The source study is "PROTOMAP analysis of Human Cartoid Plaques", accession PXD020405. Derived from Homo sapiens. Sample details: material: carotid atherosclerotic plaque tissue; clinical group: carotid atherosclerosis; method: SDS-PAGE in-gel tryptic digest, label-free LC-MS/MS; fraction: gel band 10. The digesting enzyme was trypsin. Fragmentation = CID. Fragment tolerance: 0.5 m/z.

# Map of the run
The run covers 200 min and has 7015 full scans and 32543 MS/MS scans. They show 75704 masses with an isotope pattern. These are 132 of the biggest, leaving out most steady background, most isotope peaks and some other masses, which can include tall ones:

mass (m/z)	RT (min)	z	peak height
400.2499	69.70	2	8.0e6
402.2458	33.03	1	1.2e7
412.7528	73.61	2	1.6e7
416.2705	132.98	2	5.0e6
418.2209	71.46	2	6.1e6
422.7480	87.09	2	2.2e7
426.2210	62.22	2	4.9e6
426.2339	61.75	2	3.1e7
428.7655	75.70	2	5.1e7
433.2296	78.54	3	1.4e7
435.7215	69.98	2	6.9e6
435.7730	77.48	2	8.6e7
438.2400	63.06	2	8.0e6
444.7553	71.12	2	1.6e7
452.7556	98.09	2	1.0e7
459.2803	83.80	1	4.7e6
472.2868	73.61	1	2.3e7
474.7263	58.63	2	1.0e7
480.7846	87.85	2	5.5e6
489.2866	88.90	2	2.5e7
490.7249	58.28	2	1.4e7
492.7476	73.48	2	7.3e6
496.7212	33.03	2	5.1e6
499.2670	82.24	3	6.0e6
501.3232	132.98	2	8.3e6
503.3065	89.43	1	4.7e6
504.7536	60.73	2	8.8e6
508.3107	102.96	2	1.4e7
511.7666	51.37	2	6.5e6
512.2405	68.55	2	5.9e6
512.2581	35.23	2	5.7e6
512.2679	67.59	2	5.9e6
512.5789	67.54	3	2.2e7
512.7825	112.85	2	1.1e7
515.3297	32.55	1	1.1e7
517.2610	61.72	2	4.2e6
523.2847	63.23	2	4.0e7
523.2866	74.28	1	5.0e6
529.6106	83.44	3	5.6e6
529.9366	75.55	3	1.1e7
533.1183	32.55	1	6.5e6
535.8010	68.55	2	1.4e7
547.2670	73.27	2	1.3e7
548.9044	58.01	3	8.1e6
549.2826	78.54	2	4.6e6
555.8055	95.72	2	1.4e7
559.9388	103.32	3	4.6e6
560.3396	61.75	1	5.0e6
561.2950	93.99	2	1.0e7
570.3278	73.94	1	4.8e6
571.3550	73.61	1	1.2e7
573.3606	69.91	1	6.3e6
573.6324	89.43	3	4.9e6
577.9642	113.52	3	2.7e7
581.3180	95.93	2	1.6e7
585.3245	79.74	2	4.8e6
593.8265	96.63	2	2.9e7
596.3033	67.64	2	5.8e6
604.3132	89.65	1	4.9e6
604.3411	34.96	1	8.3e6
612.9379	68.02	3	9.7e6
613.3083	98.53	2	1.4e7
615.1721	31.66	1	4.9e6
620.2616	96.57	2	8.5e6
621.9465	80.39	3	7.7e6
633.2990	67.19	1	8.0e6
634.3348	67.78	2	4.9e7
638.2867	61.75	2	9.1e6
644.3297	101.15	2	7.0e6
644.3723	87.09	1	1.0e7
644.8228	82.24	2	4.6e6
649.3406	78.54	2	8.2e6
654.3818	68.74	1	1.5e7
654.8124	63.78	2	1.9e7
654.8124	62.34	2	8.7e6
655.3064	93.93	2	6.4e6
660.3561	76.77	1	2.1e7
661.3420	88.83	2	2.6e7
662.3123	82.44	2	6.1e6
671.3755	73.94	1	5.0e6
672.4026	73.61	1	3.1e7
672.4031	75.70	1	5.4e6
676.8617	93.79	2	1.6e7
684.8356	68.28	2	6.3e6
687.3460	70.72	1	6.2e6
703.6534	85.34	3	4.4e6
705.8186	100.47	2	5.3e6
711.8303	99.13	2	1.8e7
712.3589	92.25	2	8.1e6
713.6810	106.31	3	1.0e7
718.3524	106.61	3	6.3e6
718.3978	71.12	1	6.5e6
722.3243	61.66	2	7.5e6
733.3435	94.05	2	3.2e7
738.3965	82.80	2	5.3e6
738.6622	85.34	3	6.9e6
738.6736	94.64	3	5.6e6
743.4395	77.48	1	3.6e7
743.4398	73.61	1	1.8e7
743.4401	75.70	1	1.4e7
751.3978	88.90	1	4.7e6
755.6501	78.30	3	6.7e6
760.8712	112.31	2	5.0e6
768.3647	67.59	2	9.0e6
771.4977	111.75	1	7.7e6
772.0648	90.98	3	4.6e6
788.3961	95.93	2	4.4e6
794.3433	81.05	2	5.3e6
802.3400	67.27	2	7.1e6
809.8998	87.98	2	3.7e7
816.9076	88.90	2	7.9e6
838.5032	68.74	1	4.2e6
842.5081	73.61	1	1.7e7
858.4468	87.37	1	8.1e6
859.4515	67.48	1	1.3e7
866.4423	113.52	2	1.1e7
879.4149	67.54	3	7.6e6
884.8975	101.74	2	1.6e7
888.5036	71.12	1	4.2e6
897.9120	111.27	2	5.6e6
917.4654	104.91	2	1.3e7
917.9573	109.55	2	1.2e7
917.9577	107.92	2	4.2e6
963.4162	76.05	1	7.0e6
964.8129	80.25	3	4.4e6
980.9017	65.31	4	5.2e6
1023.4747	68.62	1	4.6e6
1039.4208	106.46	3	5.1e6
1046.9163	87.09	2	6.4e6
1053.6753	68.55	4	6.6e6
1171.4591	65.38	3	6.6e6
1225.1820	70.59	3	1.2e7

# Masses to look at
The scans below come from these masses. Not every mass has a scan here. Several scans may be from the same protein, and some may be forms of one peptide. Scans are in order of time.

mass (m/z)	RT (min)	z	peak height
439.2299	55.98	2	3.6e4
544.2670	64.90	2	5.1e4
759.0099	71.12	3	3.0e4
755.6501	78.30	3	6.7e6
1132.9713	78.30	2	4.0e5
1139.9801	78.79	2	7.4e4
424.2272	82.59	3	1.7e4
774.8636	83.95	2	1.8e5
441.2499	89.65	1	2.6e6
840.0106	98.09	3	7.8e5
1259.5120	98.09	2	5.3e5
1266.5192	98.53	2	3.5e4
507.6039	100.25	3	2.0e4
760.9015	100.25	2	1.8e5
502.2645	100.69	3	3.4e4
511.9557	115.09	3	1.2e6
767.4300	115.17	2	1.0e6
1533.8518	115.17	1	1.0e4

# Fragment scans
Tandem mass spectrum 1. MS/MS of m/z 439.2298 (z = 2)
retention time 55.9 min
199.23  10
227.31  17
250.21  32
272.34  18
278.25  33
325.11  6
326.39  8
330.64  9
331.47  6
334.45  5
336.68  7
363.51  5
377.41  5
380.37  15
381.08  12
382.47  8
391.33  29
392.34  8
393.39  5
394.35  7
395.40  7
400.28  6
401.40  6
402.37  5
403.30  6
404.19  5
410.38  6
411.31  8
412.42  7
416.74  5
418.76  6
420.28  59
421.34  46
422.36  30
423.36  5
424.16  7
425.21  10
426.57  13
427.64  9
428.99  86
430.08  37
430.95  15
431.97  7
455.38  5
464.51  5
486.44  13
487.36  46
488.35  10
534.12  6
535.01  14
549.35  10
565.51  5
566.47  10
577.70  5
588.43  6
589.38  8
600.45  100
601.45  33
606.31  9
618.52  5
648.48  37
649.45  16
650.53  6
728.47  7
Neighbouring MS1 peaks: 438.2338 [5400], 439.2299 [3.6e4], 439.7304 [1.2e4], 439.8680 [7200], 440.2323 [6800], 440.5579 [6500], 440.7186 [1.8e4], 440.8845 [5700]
Candidates, best first:
1) NYLSQPR: 75%
2) none of these: 25%
From: V-type proton ATPase subunit B, brain isoform (ATP6V1B2, P21281), if the peptide is right
Peak identities:
199.23  10 (?)
227.31  17 (?)
250.21  32 (a2+)
272.34  18 (y2+)
278.25  33 (b2+)
325.11  6 (?)
326.39  8 (?)
330.64  9 (?)
331.47  6 (?)
334.45  5 (?)
336.68  7 (?)
363.51  5 (?)
377.41  5 (?)
380.37  15 (?)
381.08  12 (?)
382.47  8 (?)
391.33  29 (b3+)
392.34  8 (b3+ M+1)
393.39  5 (?)
394.35  7 (?)
395.40  7 (?)
400.28  6 (y3+)
401.40  6 (?)
402.37  5 (?)
403.30  6 (?)
404.19  5 (?)
410.38  6 (?)
411.31  8 (?)
412.42  7 (?)
416.74  5 (?)
418.76  6 (?)
420.28  59 (?)
421.34  46 (?)
422.36  30 (?)
423.36  5 (?)
424.16  7 (?)
425.21  10 (?)
426.57  13 (?)
427.64  9 (?)
428.99  86 (?)
430.08  37 (?)
430.95  15 (?)
431.97  7 (?)
455.38  5 (?)
464.51  5 (?)
486.44  13 (?)
487.36  46 (y4+)
488.35  10 (y4+ M+1)
534.12  6 (?)
535.01  14 (?)
549.35  10 (?)
565.51  5 (?)
566.47  10 (?)
577.70  5 (?)
588.43  6 (b5-H2O+)
589.38  8 (b5-NH3+)
600.45  100 (y5+)
601.45  33 (y5+ M+1)
606.31  9 (b5+)
618.52  5 (?)
648.48  37 (?)
649.45  16 (?)
650.53  6 (?)
728.47  7 (?)

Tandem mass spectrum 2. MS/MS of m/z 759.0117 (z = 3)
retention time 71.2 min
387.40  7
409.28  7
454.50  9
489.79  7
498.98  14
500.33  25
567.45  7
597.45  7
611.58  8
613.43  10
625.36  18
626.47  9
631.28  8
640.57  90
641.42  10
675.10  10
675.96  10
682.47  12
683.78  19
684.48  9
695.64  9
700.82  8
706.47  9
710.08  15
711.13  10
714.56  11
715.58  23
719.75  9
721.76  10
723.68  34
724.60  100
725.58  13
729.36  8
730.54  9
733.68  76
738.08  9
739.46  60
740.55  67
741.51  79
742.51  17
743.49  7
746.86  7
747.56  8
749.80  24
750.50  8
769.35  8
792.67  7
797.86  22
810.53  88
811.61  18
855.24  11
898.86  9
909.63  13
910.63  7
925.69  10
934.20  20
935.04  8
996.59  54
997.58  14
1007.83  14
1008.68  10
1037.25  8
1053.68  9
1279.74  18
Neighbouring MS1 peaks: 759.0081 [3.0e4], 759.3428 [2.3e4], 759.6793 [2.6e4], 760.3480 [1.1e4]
Candidates, best first:
1) C[Carbamidomethyl]QHQAQTAAPEGSVAGDSAFSR: 99%
From: Fibulin-7 (FBLN7, Q53RD9)
Peak identities:
387.40  7 (?)
409.28  7 (?)
454.50  9 (?)
489.79  7 (?)
498.98  14 (b9++ or y10++)
500.33  25 (?)
567.45  7 (y5+)
597.45  7 (a5+)
611.58  8 (?)
613.43  10 (?)
625.36  18 (b5+)
626.47  9 (b5+ M+1)
631.28  8 (?)
640.57  90 (y13++ or b12++)
641.42  10 (?)
675.10  10 (b13-H2O++)
675.96  10 (?)
682.47  12 (y6+)
683.78  19 (b13++)
684.48  9 (?)
695.64  9 (?)
700.82  8 (?)
706.47  9 (?)
710.08  15 (?)
711.13  10 (?)
714.56  11 (?)
715.58  23 (?)
719.75  9 (?)
721.76  10 (?)
723.68  34 (?)
724.60  100 (b14-H2O++)
725.58  13 (?)
729.36  8 (?)
730.54  9 (?)
733.68  76 (b14++)
738.08  9 (?)
739.46  60 (y7+)
740.55  67 (?)
741.51  79 (?)
742.51  17 (?)
743.49  7 (?)
746.86  7 (?)
747.56  8 (?)
749.80  24 (?)
750.50  8 (?)
769.35  8 (?)
792.67  7 (?)
797.86  22 (?)
810.53  88 (y8+)
811.61  18 (y8+ M+1)
855.24  11 (b17++)
898.86  9 (b18++)
909.63  13 (y9+)
910.63  7 (y9+ M+1)
925.69  10 (?)
934.20  20 (b19++)
935.04  8 (?)
996.59  54 (y10+ or b9+)
997.58  14 (?)
1007.83  14 (b20++)
1008.68  10 (?)
1037.25  8 (?)
1053.68  9 (y11+)
1279.74  18 (y13+ or b12+)

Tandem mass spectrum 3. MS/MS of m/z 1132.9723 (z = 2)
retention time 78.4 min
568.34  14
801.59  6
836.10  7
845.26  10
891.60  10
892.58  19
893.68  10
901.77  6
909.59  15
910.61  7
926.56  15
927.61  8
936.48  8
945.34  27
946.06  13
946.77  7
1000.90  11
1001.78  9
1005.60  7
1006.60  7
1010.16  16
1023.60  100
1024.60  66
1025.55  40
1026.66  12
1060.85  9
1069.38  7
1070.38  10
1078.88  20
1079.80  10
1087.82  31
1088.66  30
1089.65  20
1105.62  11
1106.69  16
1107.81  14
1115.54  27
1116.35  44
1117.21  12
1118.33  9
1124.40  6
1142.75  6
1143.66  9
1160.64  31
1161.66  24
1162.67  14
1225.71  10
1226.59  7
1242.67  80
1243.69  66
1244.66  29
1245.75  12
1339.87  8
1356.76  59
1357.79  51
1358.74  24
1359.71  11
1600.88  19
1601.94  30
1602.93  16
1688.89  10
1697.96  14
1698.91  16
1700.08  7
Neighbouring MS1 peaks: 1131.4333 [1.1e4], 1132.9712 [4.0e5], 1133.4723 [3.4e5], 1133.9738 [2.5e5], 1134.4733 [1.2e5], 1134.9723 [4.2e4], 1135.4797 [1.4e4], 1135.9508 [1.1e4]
Candidates, best first:
1) SC[Carbamidomethyl]ESNSPFPVHPGTAEC[Carbamidomethyl]C[Carbamidomethyl]TK: 99%
From: Vitamin D-binding protein (GC, P02774)
Peak identities:
568.34  14 (y4+)
801.59  6 (?)
836.10  7 (?)
845.26  10 (?)
891.60  10 (b8-H2O+)
892.58  19 (b8-NH3+ or y16-H2O++)
893.68  10 (?)
901.77  6 (y16++)
909.59  15 (b8+)
910.61  7 (b8+ M+1)
926.56  15 (y8+)
927.61  8 (y8+ M+1)
936.48  8 (?)
945.34  27 (y17++)
946.06  13 (?)
946.77  7 (?)
1000.90  11 (?)
1001.78  9 (?)
1005.60  7 (y9-H2O+)
1006.60  7 (?)
1010.16  16 (?)
1023.60  100 (y9+)
1024.60  66 (y9+ M+1)
1025.55  40 (?)
1026.66  12 (?)
1060.85  9 (?)
1069.38  7 (?)
1070.38  10 (?)
1078.88  20 (?)
1079.80  10 (?)
1087.82  31 (?)
1088.66  30 (?)
1089.65  20 (?)
1105.62  11 (b10+)
1106.69  16 (?)
1107.81  14 (?)
1115.54  27 (?)
1116.35  44 (?)
1117.21  12 (?)
1118.33  9 (?)
1124.40  6 (?)
1142.75  6 (y10-H2O+)
1143.66  9 (?)
1160.64  31 (y10+)
1161.66  24 (y10+ M+1)
1162.67  14 (?)
1225.71  10 (b11-NH3+)
1226.59  7 (b11-NH3+ M+1)
1242.67  80 (b11+)
1243.69  66 (b11+ M+1)
1244.66  29 (?)
1245.75  12 (?)
1339.87  8 (?)
1356.76  59 (y12+)
1357.79  51 (y12+ M+1)
1358.74  24 (?)
1359.71  11 (?)
1600.88  19 (y14+)
1601.94  30 (?)
1602.93  16 (?)
1688.89  10 (?)
1697.96  14 (b16+)
1698.91  16 (b16+ M+1)
1700.08  7 (?)

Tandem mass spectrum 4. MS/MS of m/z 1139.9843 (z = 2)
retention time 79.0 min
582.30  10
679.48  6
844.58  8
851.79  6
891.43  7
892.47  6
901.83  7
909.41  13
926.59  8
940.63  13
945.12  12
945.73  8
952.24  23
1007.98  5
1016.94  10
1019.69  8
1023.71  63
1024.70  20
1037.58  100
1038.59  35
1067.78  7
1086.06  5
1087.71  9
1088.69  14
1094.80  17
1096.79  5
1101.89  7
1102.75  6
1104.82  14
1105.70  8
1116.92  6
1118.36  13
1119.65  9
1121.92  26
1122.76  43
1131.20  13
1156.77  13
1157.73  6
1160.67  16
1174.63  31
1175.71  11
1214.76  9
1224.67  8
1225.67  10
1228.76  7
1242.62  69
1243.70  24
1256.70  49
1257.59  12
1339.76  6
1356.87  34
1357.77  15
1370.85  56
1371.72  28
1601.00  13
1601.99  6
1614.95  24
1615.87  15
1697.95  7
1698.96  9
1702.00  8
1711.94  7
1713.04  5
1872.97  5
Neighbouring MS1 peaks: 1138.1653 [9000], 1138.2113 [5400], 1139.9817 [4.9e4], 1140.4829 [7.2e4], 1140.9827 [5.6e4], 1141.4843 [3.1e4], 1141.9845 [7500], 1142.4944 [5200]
Compared with scan 3, this peptide measures about 14.02 Da heavier. The peaks in common include that scan's b8+, b11+ and b16+. Shifted by that mass: that scan's y4+ to 582.30, y8+ to 940.63, y9+ to 1037.58, y10+ to 1174.63, y12+ to 1370.85.
Candidates, best first:
1) SC[Carbamidomethyl]ESNSPFPVHPGTAEC[Carbamidomethyl]C[Propionamide]TK: 70%
2) none of these: 30%
From: Vitamin D-binding protein (GC, P02774), if the peptide is right
Peak identities:
582.30  10 (y4+)
679.48  6 (?)
844.58  8 (?)
851.79  6 (y15++)
891.43  7 (b8-H2O+)
892.47  6 (?)
901.83  7 (?)
909.41  13 (b8+)
926.59  8 (?)
940.63  13 (y8+)
945.12  12 (?)
945.73  8 (?)
952.24  23 (y17++)
1007.98  5 (?)
1016.94  10 (?)
1019.69  8 (y9-H2O+)
1023.71  63 (?)
1024.70  20 (?)
1037.58  100 (y9+)
1038.59  35 (y9+ M+1)
1067.78  7 (?)
1086.06  5 (?)
1087.71  9 (y19-H2O++ or b10-H2O+)
1088.69  14 (?)
1094.80  17 (?)
1096.79  5 (y19++)
1101.89  7 (?)
1102.75  6 (?)
1104.82  14 (?)
1105.70  8 (?)
1116.92  6 (?)
1118.36  13 (?)
1119.65  9 (?)
1121.92  26 (?)
1122.76  43 (?)
1131.20  13 (precursor-H2O++)
1156.77  13 (?)
1157.73  6 (?)
1160.67  16 (?)
1174.63  31 (y10+)
1175.71  11 (y10+ M+1)
1214.76  9 (?)
1224.67  8 (b11-H2O+)
1225.67  10 (b11-NH3+)
1228.76  7 (?)
1242.62  69 (b11+)
1243.70  24 (b11+ M+1)
1256.70  49 (y11-NH3+)
1257.59  12 (y11-NH3+ M+1)
1339.76  6 (b12+)
1356.87  34 (?)
1357.77  15 (?)
1370.85  56 (y12+)
1371.72  28 (y12+ M+1)
1601.00  13 (?)
1601.99  6 (?)
1614.95  24 (y14+)
1615.87  15 (y14+ M+1)
1697.95  7 (b16+)
1698.96  9 (b16+ M+1)
1702.00  8 (y15+)
1711.94  7 (?)
1713.04  5 (?)
1872.97  5 (?)

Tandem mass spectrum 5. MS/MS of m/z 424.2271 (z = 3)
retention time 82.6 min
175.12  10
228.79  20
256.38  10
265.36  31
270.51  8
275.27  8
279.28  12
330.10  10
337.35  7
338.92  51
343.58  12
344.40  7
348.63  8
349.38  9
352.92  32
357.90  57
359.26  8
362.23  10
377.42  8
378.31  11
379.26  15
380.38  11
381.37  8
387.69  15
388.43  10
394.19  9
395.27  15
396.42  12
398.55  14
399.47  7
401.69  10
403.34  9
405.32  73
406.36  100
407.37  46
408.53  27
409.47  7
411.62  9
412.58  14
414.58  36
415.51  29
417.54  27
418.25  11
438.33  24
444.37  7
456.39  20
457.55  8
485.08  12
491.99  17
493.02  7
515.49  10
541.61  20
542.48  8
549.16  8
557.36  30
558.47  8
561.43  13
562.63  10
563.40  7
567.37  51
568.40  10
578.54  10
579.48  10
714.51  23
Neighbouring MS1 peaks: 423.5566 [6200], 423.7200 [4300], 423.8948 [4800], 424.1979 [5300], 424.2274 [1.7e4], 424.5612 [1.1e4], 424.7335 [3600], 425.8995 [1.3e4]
Candidates, best first:
1) LQDVTFSSFVK: 99%
From: Fibrocystin (PKHD1, P08F94)
Peak identities:
175.12  10 (?)
228.79  20 (?)
256.38  10 (?)
265.36  31 (?)
270.51  8 (?)
275.27  8 (?)
279.28  12 (b5++)
330.10  10 (?)
337.35  7 (?)
338.92  51 (?)
343.58  12 (?)
344.40  7 (?)
348.63  8 (?)
349.38  9 (?)
352.92  32 (b6++)
357.90  57 (y6++)
359.26  8 (?)
362.23  10 (?)
377.42  8 (?)
378.31  11 (?)
379.26  15 (?)
380.38  11 (?)
381.37  8 (?)
387.69  15 (?)
388.43  10 (?)
394.19  9 (?)
395.27  15 (?)
396.42  12 (?)
398.55  14 (?)
399.47  7 (?)
401.69  10 (?)
403.34  9 (?)
405.32  73 (?)
406.36  100 (?)
407.37  46 (?)
408.53  27 (?)
409.47  7 (?)
411.62  9 (?)
412.58  14 (?)
414.58  36 (?)
415.51  29 (?)
417.54  27 (?)
418.25  11 (?)
438.33  24 (b4-H2O+)
444.37  7 (?)
456.39  20 (b4+)
457.55  8 (b4+ M+1)
485.08  12 (?)
491.99  17 (?)
493.02  7 (?)
515.49  10 (y9++)
541.61  20 (?)
542.48  8 (?)
549.16  8 (?)
557.36  30 (b5+)
558.47  8 (b5+ M+1)
561.43  13 (?)
562.63  10 (?)
563.40  7 (?)
567.37  51 (y5+)
568.40  10 (y5+ M+1)
578.54  10 (?)
579.48  10 (y10++)
714.51  23 (y6+)

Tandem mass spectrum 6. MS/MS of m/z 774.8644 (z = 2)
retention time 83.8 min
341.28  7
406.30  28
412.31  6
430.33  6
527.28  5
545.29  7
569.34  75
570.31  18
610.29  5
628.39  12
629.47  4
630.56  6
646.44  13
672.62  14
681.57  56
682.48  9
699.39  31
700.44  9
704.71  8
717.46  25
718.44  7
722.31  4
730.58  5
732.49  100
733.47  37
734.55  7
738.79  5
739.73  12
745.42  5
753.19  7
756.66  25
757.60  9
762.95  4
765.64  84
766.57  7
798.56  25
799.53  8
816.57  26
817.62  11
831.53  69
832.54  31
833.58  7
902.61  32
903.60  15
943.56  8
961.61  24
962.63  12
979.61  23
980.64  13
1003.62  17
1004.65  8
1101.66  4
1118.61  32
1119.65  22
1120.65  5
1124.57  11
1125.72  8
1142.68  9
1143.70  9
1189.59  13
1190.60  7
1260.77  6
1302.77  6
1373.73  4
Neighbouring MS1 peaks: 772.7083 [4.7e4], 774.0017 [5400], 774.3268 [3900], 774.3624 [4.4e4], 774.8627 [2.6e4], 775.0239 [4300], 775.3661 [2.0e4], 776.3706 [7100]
Candidates, best first: unidentified

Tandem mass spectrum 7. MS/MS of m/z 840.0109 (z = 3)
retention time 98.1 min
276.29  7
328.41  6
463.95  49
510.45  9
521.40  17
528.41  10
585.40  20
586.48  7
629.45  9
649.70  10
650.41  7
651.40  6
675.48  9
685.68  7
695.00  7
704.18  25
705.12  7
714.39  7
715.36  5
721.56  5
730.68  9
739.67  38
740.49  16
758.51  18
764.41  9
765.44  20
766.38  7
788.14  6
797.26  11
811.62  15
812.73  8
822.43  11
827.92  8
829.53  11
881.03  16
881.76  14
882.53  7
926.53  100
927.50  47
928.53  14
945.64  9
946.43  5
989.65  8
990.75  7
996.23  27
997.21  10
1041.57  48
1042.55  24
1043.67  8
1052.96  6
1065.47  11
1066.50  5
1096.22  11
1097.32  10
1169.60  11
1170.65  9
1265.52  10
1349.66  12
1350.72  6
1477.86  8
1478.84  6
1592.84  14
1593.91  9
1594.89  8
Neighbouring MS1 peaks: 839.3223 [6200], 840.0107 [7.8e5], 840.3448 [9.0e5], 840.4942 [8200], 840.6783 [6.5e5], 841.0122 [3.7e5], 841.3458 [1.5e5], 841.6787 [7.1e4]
Candidates, best first:
1) EVVSLTEAC[Carbamidomethyl]C[Carbamidomethyl]AEGADPDC[Carbamidomethyl]YDTR: 99%
From: Vitamin D-binding protein (GC, P02774)
Peak identities:
276.29  7 (y2+)
328.41  6 (b3+)
463.95  49 (y7++)
510.45  9 (b5-H2O+)
521.40  17 (y8++)
528.41  10 (b5+)
585.40  20 (y10++)
586.48  7 (?)
629.45  9 (b6+)
649.70  10 (y11++)
650.41  7 (?)
651.40  6 (?)
675.48  9 (b12++)
685.68  7 (y12++)
695.00  7 (b13-H2O++)
704.18  25 (b13++)
705.12  7 (?)
714.39  7 (y5+)
715.36  5 (?)
721.56  5 (?)
730.68  9 (b14-H2O++)
739.67  38 (b14++)
740.49  16 (?)
758.51  18 (b7+)
764.41  9 (?)
765.44  20 (y13++)
766.38  7 (?)
788.14  6 (b15-H2O++)
797.26  11 (b15++)
811.62  15 (b8-H2O+)
812.73  8 (b8-H2O+ M+1)
822.43  11 (?)
827.92  8 (?)
829.53  11 (b8+ or y6+)
881.03  16 (y15++)
881.76  14 (?)
882.53  7 (?)
926.53  100 (y7+)
927.50  47 (y7+ M+1)
928.53  14 (?)
945.64  9 (y16++)
946.43  5 (?)
989.65  8 (b9+)
990.75  7 (?)
996.23  27 (y17++)
997.21  10 (?)
1041.57  48 (y8+)
1042.55  24 (y8+ M+1)
1043.67  8 (?)
1052.96  6 (?)
1065.47  11 (?)
1066.50  5 (?)
1096.22  11 (y19++)
1097.32  10 (?)
1169.60  11 (y10+)
1170.65  9 (y10+ M+1)
1265.52  10 (?)
1349.66  12 (b12+)
1350.72  6 (b12+ M+1)
1477.86  8 (b14+)
1478.84  6 (b14+ M+1)
1592.84  14 (b15+)
1593.91  9 (b15+ M+1)
1594.89  8 (?)

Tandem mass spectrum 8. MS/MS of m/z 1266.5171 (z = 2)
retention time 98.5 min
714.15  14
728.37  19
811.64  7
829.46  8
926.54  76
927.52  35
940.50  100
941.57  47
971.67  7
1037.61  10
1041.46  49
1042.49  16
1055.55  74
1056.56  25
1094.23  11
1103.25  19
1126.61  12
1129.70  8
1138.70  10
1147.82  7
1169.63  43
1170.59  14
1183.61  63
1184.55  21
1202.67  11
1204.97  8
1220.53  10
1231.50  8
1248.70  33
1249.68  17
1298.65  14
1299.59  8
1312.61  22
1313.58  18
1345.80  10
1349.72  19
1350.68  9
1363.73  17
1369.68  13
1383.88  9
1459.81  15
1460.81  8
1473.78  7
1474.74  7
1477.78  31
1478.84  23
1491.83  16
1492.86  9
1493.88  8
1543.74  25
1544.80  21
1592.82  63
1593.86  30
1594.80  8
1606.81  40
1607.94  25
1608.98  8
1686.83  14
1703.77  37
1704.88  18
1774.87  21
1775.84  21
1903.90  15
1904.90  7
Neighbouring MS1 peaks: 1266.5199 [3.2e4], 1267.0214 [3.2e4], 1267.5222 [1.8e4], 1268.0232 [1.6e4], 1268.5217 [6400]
Candidates, best first: no peptide assigned

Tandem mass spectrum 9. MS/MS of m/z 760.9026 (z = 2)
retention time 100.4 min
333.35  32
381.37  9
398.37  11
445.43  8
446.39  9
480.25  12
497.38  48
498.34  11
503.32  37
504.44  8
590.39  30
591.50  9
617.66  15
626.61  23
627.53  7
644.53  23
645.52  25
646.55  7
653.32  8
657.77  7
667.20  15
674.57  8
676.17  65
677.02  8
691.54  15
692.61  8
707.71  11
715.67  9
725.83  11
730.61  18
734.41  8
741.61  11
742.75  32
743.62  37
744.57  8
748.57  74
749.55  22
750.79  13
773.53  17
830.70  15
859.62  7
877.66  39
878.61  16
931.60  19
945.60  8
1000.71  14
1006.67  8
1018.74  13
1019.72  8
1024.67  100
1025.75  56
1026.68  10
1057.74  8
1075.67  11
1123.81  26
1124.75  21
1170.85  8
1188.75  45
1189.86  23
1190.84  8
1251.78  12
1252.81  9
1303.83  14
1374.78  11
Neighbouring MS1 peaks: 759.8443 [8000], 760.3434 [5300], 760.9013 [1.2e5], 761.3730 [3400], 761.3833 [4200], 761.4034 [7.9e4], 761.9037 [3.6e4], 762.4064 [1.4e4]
Candidates, best first:
1) AVVQVFEGTSGIDAK: 99%
From: V-type proton ATPase subunit B, brain isoform (ATP6V1B2, P21281)
Peak identities:
333.35  32 (y3+)
381.37  9 (b4-NH3+)
398.37  11 (b4+)
445.43  8 (?)
446.39  9 (y4+)
480.25  12 (?)
497.38  48 (b5+)
498.34  11 (b5+ M+1)
503.32  37 (y5+)
504.44  8 (y5+ M+1)
590.39  30 (y6+)
591.50  9 (y6+ M+1)
617.66  15 (?)
626.61  23 (b6-H2O+ or y12++)
627.53  7 (?)
644.53  23 (b6+)
645.52  25 (?)
646.55  7 (?)
653.32  8 (?)
657.77  7 (?)
667.20  15 (?)
674.57  8 (y7-NH3+)
676.17  65 (y13++)
677.02  8 (?)
691.54  15 (y7+)
692.61  8 (y7+ M+1)
707.71  11 (?)
715.67  9 (?)
725.83  11 (?)
730.61  18 (?)
734.41  8 (?)
741.61  11 (?)
742.75  32 (?)
743.62  37 (?)
744.57  8 (?)
748.57  74 (y8+)
749.55  22 (y8+ M+1)
750.79  13 (?)
773.53  17 (b7+)
830.70  15 (b8+)
859.62  7 (y9-H2O+)
877.66  39 (y9+)
878.61  16 (y9+ M+1)
931.60  19 (b9+)
945.60  8 (?)
1000.71  14 (b10-H2O+)
1006.67  8 (y10-H2O+)
1018.74  13 (b10+)
1019.72  8 (b10+ M+1)
1024.67  100 (y10+)
1025.75  56 (y10+ M+1)
1026.68  10 (?)
1057.74  8 (b11-H2O+)
1075.67  11 (b11+)
1123.81  26 (y11+)
1124.75  21 (y11+ M+1)
1170.85  8 (b12-H2O+)
1188.75  45 (b12+)
1189.86  23 (b12+ M+1)
1190.84  8 (?)
1251.78  12 (y12+)
1252.81  9 (y12+ M+1)
1303.83  14 (b13+)
1374.78  11 (b14+)

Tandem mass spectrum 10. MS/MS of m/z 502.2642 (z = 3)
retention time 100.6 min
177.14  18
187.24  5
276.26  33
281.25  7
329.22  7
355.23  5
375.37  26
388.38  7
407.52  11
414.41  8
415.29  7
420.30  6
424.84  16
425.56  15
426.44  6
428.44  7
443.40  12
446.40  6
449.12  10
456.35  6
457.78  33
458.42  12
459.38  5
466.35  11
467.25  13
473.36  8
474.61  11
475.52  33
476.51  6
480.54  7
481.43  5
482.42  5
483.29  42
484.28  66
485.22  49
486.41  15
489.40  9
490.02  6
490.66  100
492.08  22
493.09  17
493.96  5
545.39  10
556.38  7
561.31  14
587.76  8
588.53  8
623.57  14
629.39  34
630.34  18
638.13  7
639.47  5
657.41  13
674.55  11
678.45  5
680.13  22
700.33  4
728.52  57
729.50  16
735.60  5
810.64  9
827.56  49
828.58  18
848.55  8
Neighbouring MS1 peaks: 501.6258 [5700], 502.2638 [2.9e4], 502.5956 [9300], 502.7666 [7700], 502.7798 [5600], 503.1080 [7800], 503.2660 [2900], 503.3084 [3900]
Candidates, best first:
1) QVQSLTC[Propionamide]EVDALK: 90%
From: Vimentin (VIM, P08670)
Peak identities:
177.14  18 (?)
187.24  5 (?)
276.26  33 (?)
281.25  7 (?)
329.22  7 (?)
355.23  5 (?)
375.37  26 (?)
388.38  7 (?)
407.52  11 (?)
414.41  8 (?)
415.29  7 (?)
420.30  6 (?)
424.84  16 (y7++)
425.56  15 (?)
426.44  6 (?)
428.44  7 (?)
443.40  12 (b4+)
446.40  6 (y4+)
449.12  10 (?)
456.35  6 (?)
457.78  33 (?)
458.42  12 (?)
459.38  5 (?)
466.35  11 (y8-H2O++)
467.25  13 (?)
473.36  8 (?)
474.61  11 (?)
475.52  33 (y8++)
476.51  6 (?)
480.54  7 (?)
481.43  5 (?)
482.42  5 (?)
483.29  42 (?)
484.28  66 (?)
485.22  49 (?)
486.41  15 (?)
489.40  9 (?)
490.02  6 (?)
490.66  100 (?)
492.08  22 (?)
493.09  17 (?)
493.96  5 (?)
545.39  10 (y5+)
556.38  7 (b5+)
561.31  14 (?)
587.76  8 (b10++)
588.53  8 (?)
623.57  14 (b11++)
629.39  34 (?)
630.34  18 (?)
638.13  7 (?)
639.47  5 (?)
657.41  13 (b6+)
674.55  11 (y6+)
678.45  5 (?)
680.13  22 (b12++ or y12-H2O++)
700.33  4 (?)
728.52  57 (?)
729.50  16 (?)
735.60  5 (?)
810.64  9 (?)
827.56  49 (?)
828.58  18 (?)
848.55  8 (y7+)

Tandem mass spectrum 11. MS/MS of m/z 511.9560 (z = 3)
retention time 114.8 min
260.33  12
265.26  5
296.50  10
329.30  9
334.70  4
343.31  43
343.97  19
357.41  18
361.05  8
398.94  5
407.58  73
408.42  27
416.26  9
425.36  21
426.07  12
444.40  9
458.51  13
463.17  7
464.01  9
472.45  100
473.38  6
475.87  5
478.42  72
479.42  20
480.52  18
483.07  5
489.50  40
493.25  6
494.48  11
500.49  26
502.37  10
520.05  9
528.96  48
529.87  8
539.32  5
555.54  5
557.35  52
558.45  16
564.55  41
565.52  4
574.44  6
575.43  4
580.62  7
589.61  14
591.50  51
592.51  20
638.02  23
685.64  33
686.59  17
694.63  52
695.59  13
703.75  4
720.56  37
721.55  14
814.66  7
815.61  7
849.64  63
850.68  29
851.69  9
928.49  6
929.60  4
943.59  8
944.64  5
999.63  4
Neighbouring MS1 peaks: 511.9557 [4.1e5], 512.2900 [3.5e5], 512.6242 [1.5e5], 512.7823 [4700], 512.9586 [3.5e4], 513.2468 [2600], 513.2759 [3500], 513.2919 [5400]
Candidates, best first:
1) KVESLQEEIAFLK: 99%
From: Vimentin (VIM, P08670)
Peak identities:
260.33  12 (y2+)
265.26  5 (?)
296.50  10 (y5++)
329.30  9 (a3+)
334.70  4 (?)
343.31  43 (b6++)
343.97  19 (?)
357.41  18 (b3+)
361.05  8 (y6++)
398.94  5 (b7-H2O++)
407.58  73 (y3+ or b7++)
408.42  27 (?)
416.26  9 (?)
425.36  21 (y7++)
426.07  12 (?)
444.40  9 (b4+)
458.51  13 (?)
463.17  7 (?)
464.01  9 (?)
472.45  100 (b8++)
473.38  6 (?)
475.87  5 (?)
478.42  72 (y4+)
479.42  20 (y4+ M+1)
480.52  18 (?)
483.07  5 (?)
489.50  40 (y8++)
493.25  6 (?)
494.48  11 (?)
500.49  26 (?)
502.37  10 (?)
520.05  9 (b9-H2O++)
528.96  48 (b9++)
529.87  8 (?)
539.32  5 (?)
555.54  5 (b10-H2O++)
557.35  52 (b5+)
558.45  16 (b5+ M+1)
564.55  41 (b10++)
565.52  4 (?)
574.44  6 (y5-NH3+)
575.43  4 (?)
580.62  7 (?)
589.61  14 (y10++)
591.50  51 (y5+)
592.51  20 (y5+ M+1)
638.02  23 (b11++)
685.64  33 (b6+ or b12-H2O++)
686.59  17 (?)
694.63  52 (b12++)
695.59  13 (?)
703.75  4 (y12++)
720.56  37 (y6+)
721.55  14 (y6+ M+1)
814.66  7 (b7+)
815.61  7 (?)
849.64  63 (y7+)
850.68  29 (y7+ M+1)
851.69  9 (?)
928.49  6 (?)
929.60  4 (?)
943.59  8 (b8+)
944.64  5 (b8+ M+1)
999.63  4 (?)

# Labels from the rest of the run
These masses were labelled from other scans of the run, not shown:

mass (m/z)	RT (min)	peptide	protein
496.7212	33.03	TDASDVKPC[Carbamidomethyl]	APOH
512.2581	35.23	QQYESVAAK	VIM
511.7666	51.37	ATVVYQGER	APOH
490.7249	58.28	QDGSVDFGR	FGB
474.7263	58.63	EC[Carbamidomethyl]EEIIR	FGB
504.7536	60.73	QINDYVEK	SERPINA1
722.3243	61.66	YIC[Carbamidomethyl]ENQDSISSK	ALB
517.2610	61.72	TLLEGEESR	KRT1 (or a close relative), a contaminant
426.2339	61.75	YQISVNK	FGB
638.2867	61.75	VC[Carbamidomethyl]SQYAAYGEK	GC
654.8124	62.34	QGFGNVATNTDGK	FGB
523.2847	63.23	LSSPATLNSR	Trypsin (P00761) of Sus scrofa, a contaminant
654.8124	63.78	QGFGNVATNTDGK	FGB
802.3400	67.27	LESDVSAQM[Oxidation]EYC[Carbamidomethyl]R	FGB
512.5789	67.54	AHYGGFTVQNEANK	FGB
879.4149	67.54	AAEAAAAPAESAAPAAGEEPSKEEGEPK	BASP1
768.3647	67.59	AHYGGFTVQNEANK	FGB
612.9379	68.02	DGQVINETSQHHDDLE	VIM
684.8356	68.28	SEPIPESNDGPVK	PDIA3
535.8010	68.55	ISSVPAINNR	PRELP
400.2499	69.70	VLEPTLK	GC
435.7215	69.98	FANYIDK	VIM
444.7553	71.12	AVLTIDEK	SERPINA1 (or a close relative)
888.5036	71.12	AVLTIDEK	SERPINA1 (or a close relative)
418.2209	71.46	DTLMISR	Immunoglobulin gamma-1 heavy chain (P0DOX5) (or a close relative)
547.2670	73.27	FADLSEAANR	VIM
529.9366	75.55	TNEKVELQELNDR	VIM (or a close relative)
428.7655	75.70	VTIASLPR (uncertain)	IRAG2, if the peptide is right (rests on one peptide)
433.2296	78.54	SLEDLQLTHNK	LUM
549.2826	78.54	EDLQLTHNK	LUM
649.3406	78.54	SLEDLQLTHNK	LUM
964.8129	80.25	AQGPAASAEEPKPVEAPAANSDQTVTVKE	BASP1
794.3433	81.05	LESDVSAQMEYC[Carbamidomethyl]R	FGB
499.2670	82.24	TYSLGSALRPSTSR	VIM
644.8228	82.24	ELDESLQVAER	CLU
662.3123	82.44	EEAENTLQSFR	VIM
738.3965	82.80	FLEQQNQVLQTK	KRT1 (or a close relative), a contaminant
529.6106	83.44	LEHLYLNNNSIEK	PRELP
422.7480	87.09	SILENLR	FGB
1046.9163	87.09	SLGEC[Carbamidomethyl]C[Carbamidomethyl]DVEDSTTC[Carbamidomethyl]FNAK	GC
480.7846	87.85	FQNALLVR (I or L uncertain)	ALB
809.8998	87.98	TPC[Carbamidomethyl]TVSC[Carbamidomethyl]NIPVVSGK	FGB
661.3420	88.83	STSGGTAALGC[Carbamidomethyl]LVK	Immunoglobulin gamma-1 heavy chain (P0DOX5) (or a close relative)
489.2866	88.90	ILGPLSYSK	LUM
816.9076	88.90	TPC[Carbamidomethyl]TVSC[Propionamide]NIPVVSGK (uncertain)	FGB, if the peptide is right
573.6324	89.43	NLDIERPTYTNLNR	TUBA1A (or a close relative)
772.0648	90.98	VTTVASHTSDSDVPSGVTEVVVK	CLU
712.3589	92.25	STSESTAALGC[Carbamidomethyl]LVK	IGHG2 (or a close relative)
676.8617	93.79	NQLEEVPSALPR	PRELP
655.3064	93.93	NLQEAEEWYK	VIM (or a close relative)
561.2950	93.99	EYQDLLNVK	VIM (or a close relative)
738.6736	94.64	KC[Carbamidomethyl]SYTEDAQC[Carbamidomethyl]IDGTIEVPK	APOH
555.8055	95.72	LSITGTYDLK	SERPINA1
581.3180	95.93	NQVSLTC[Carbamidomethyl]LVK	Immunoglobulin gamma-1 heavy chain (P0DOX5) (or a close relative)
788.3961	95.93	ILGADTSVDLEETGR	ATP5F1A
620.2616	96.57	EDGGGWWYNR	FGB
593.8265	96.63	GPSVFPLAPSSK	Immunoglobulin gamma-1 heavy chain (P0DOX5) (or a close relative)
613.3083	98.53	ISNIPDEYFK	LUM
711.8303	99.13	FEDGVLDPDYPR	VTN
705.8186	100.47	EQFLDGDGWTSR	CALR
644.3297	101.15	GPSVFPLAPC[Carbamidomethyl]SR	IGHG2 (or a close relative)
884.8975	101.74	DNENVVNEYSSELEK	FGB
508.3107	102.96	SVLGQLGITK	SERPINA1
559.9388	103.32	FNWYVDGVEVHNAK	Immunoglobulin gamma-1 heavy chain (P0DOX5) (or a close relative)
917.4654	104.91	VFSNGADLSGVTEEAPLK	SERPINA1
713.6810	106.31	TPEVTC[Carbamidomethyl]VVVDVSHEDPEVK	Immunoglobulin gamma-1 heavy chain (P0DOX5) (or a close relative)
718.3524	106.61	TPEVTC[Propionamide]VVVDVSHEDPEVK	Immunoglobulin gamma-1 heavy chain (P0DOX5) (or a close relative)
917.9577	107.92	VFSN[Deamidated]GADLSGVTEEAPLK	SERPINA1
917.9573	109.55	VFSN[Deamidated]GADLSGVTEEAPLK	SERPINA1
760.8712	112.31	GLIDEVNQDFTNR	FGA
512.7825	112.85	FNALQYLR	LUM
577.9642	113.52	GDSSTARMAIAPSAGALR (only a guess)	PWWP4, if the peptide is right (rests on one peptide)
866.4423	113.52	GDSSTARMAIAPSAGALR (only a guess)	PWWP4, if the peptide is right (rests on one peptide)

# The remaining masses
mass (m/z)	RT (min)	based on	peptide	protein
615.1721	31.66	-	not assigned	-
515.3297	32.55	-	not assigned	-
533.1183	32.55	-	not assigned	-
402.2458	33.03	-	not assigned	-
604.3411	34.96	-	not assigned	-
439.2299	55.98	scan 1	NYLSQPR (uncertain)	ATP6V1B2, if the peptide is right
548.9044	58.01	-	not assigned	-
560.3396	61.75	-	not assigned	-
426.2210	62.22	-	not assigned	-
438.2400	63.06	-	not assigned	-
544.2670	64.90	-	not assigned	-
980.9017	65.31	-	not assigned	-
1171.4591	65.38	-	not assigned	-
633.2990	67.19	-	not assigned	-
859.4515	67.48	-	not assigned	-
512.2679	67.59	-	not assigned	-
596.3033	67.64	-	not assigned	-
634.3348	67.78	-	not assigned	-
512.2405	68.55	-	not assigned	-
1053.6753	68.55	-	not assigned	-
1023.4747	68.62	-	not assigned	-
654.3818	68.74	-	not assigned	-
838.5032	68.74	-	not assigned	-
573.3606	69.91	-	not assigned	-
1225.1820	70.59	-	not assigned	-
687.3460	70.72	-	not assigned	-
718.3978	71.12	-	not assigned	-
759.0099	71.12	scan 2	C[Carbamidomethyl]QHQAQTAAPEGSVAGDSAFSR	FBLN7
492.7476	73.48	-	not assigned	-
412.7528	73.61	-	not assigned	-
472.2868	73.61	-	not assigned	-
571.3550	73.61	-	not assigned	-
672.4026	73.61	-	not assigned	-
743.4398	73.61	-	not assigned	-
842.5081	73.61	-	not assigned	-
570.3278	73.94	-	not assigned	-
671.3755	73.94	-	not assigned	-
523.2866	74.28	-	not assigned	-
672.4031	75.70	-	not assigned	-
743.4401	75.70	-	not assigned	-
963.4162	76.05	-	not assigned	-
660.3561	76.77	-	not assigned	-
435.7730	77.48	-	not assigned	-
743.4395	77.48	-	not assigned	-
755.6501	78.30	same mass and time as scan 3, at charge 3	SC[Carbamidomethyl]ESNSPFPVHPGTAEC[Carbamidomethyl]C[Carbamidomethyl]TK	GC
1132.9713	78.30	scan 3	SC[Carbamidomethyl]ESNSPFPVHPGTAEC[Carbamidomethyl]C[Carbamidomethyl]TK	GC
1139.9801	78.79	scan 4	SC[Carbamidomethyl]ESNSPFPVHPGTAEC[Carbamidomethyl]C[Propionamide]TK (uncertain)	GC, if the peptide is right
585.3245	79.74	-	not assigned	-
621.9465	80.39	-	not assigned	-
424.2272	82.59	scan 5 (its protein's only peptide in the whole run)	LQDVTFSSFVK	PKHD1 (rests on one peptide)
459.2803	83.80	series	likely an ethoxylated polymer, in a series 44.026 Da apart in neutral mass	-
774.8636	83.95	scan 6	not assigned	-
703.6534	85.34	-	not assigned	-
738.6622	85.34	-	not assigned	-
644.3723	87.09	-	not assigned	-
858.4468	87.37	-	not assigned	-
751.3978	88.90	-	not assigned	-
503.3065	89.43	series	likely an ethoxylated polymer, in a series 44.026 Da apart in neutral mass	-
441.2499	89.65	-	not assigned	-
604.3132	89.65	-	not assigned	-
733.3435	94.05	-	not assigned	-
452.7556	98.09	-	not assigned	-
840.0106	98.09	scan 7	EVVSLTEAC[Carbamidomethyl]C[Carbamidomethyl]AEGADPDC[Carbamidomethyl]YDTR	GC
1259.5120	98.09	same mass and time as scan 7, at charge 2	EVVSLTEAC[Carbamidomethyl]C[Carbamidomethyl]AEGADPDC[Carbamidomethyl]YDTR	GC
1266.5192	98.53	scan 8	not assigned	-
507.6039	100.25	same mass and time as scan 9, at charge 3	AVVQVFEGTSGIDAK	ATP6V1B2
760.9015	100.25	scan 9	AVVQVFEGTSGIDAK	ATP6V1B2
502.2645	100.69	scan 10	QVQSLTC[Propionamide]EVDALK	VIM
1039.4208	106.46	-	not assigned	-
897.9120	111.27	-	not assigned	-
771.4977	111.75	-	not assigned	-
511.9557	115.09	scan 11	KVESLQEEIAFLK	VIM
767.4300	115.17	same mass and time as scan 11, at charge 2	KVESLQEEIAFLK	VIM
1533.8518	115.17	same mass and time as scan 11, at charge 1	KVESLQEEIAFLK	VIM
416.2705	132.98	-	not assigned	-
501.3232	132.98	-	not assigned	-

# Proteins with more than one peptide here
- Scans 3 and 7: 2 peptides of Vitamin D-binding protein (GC, P02774). These scans cover residues 66-87 and 95-114 of its 474 residues. Scan 4 may belong here too.
- Scans 10 and 11: 2 peptides of Vimentin (VIM, P08670). These scans cover residues 223-235 and 322-334 of its 466 residues.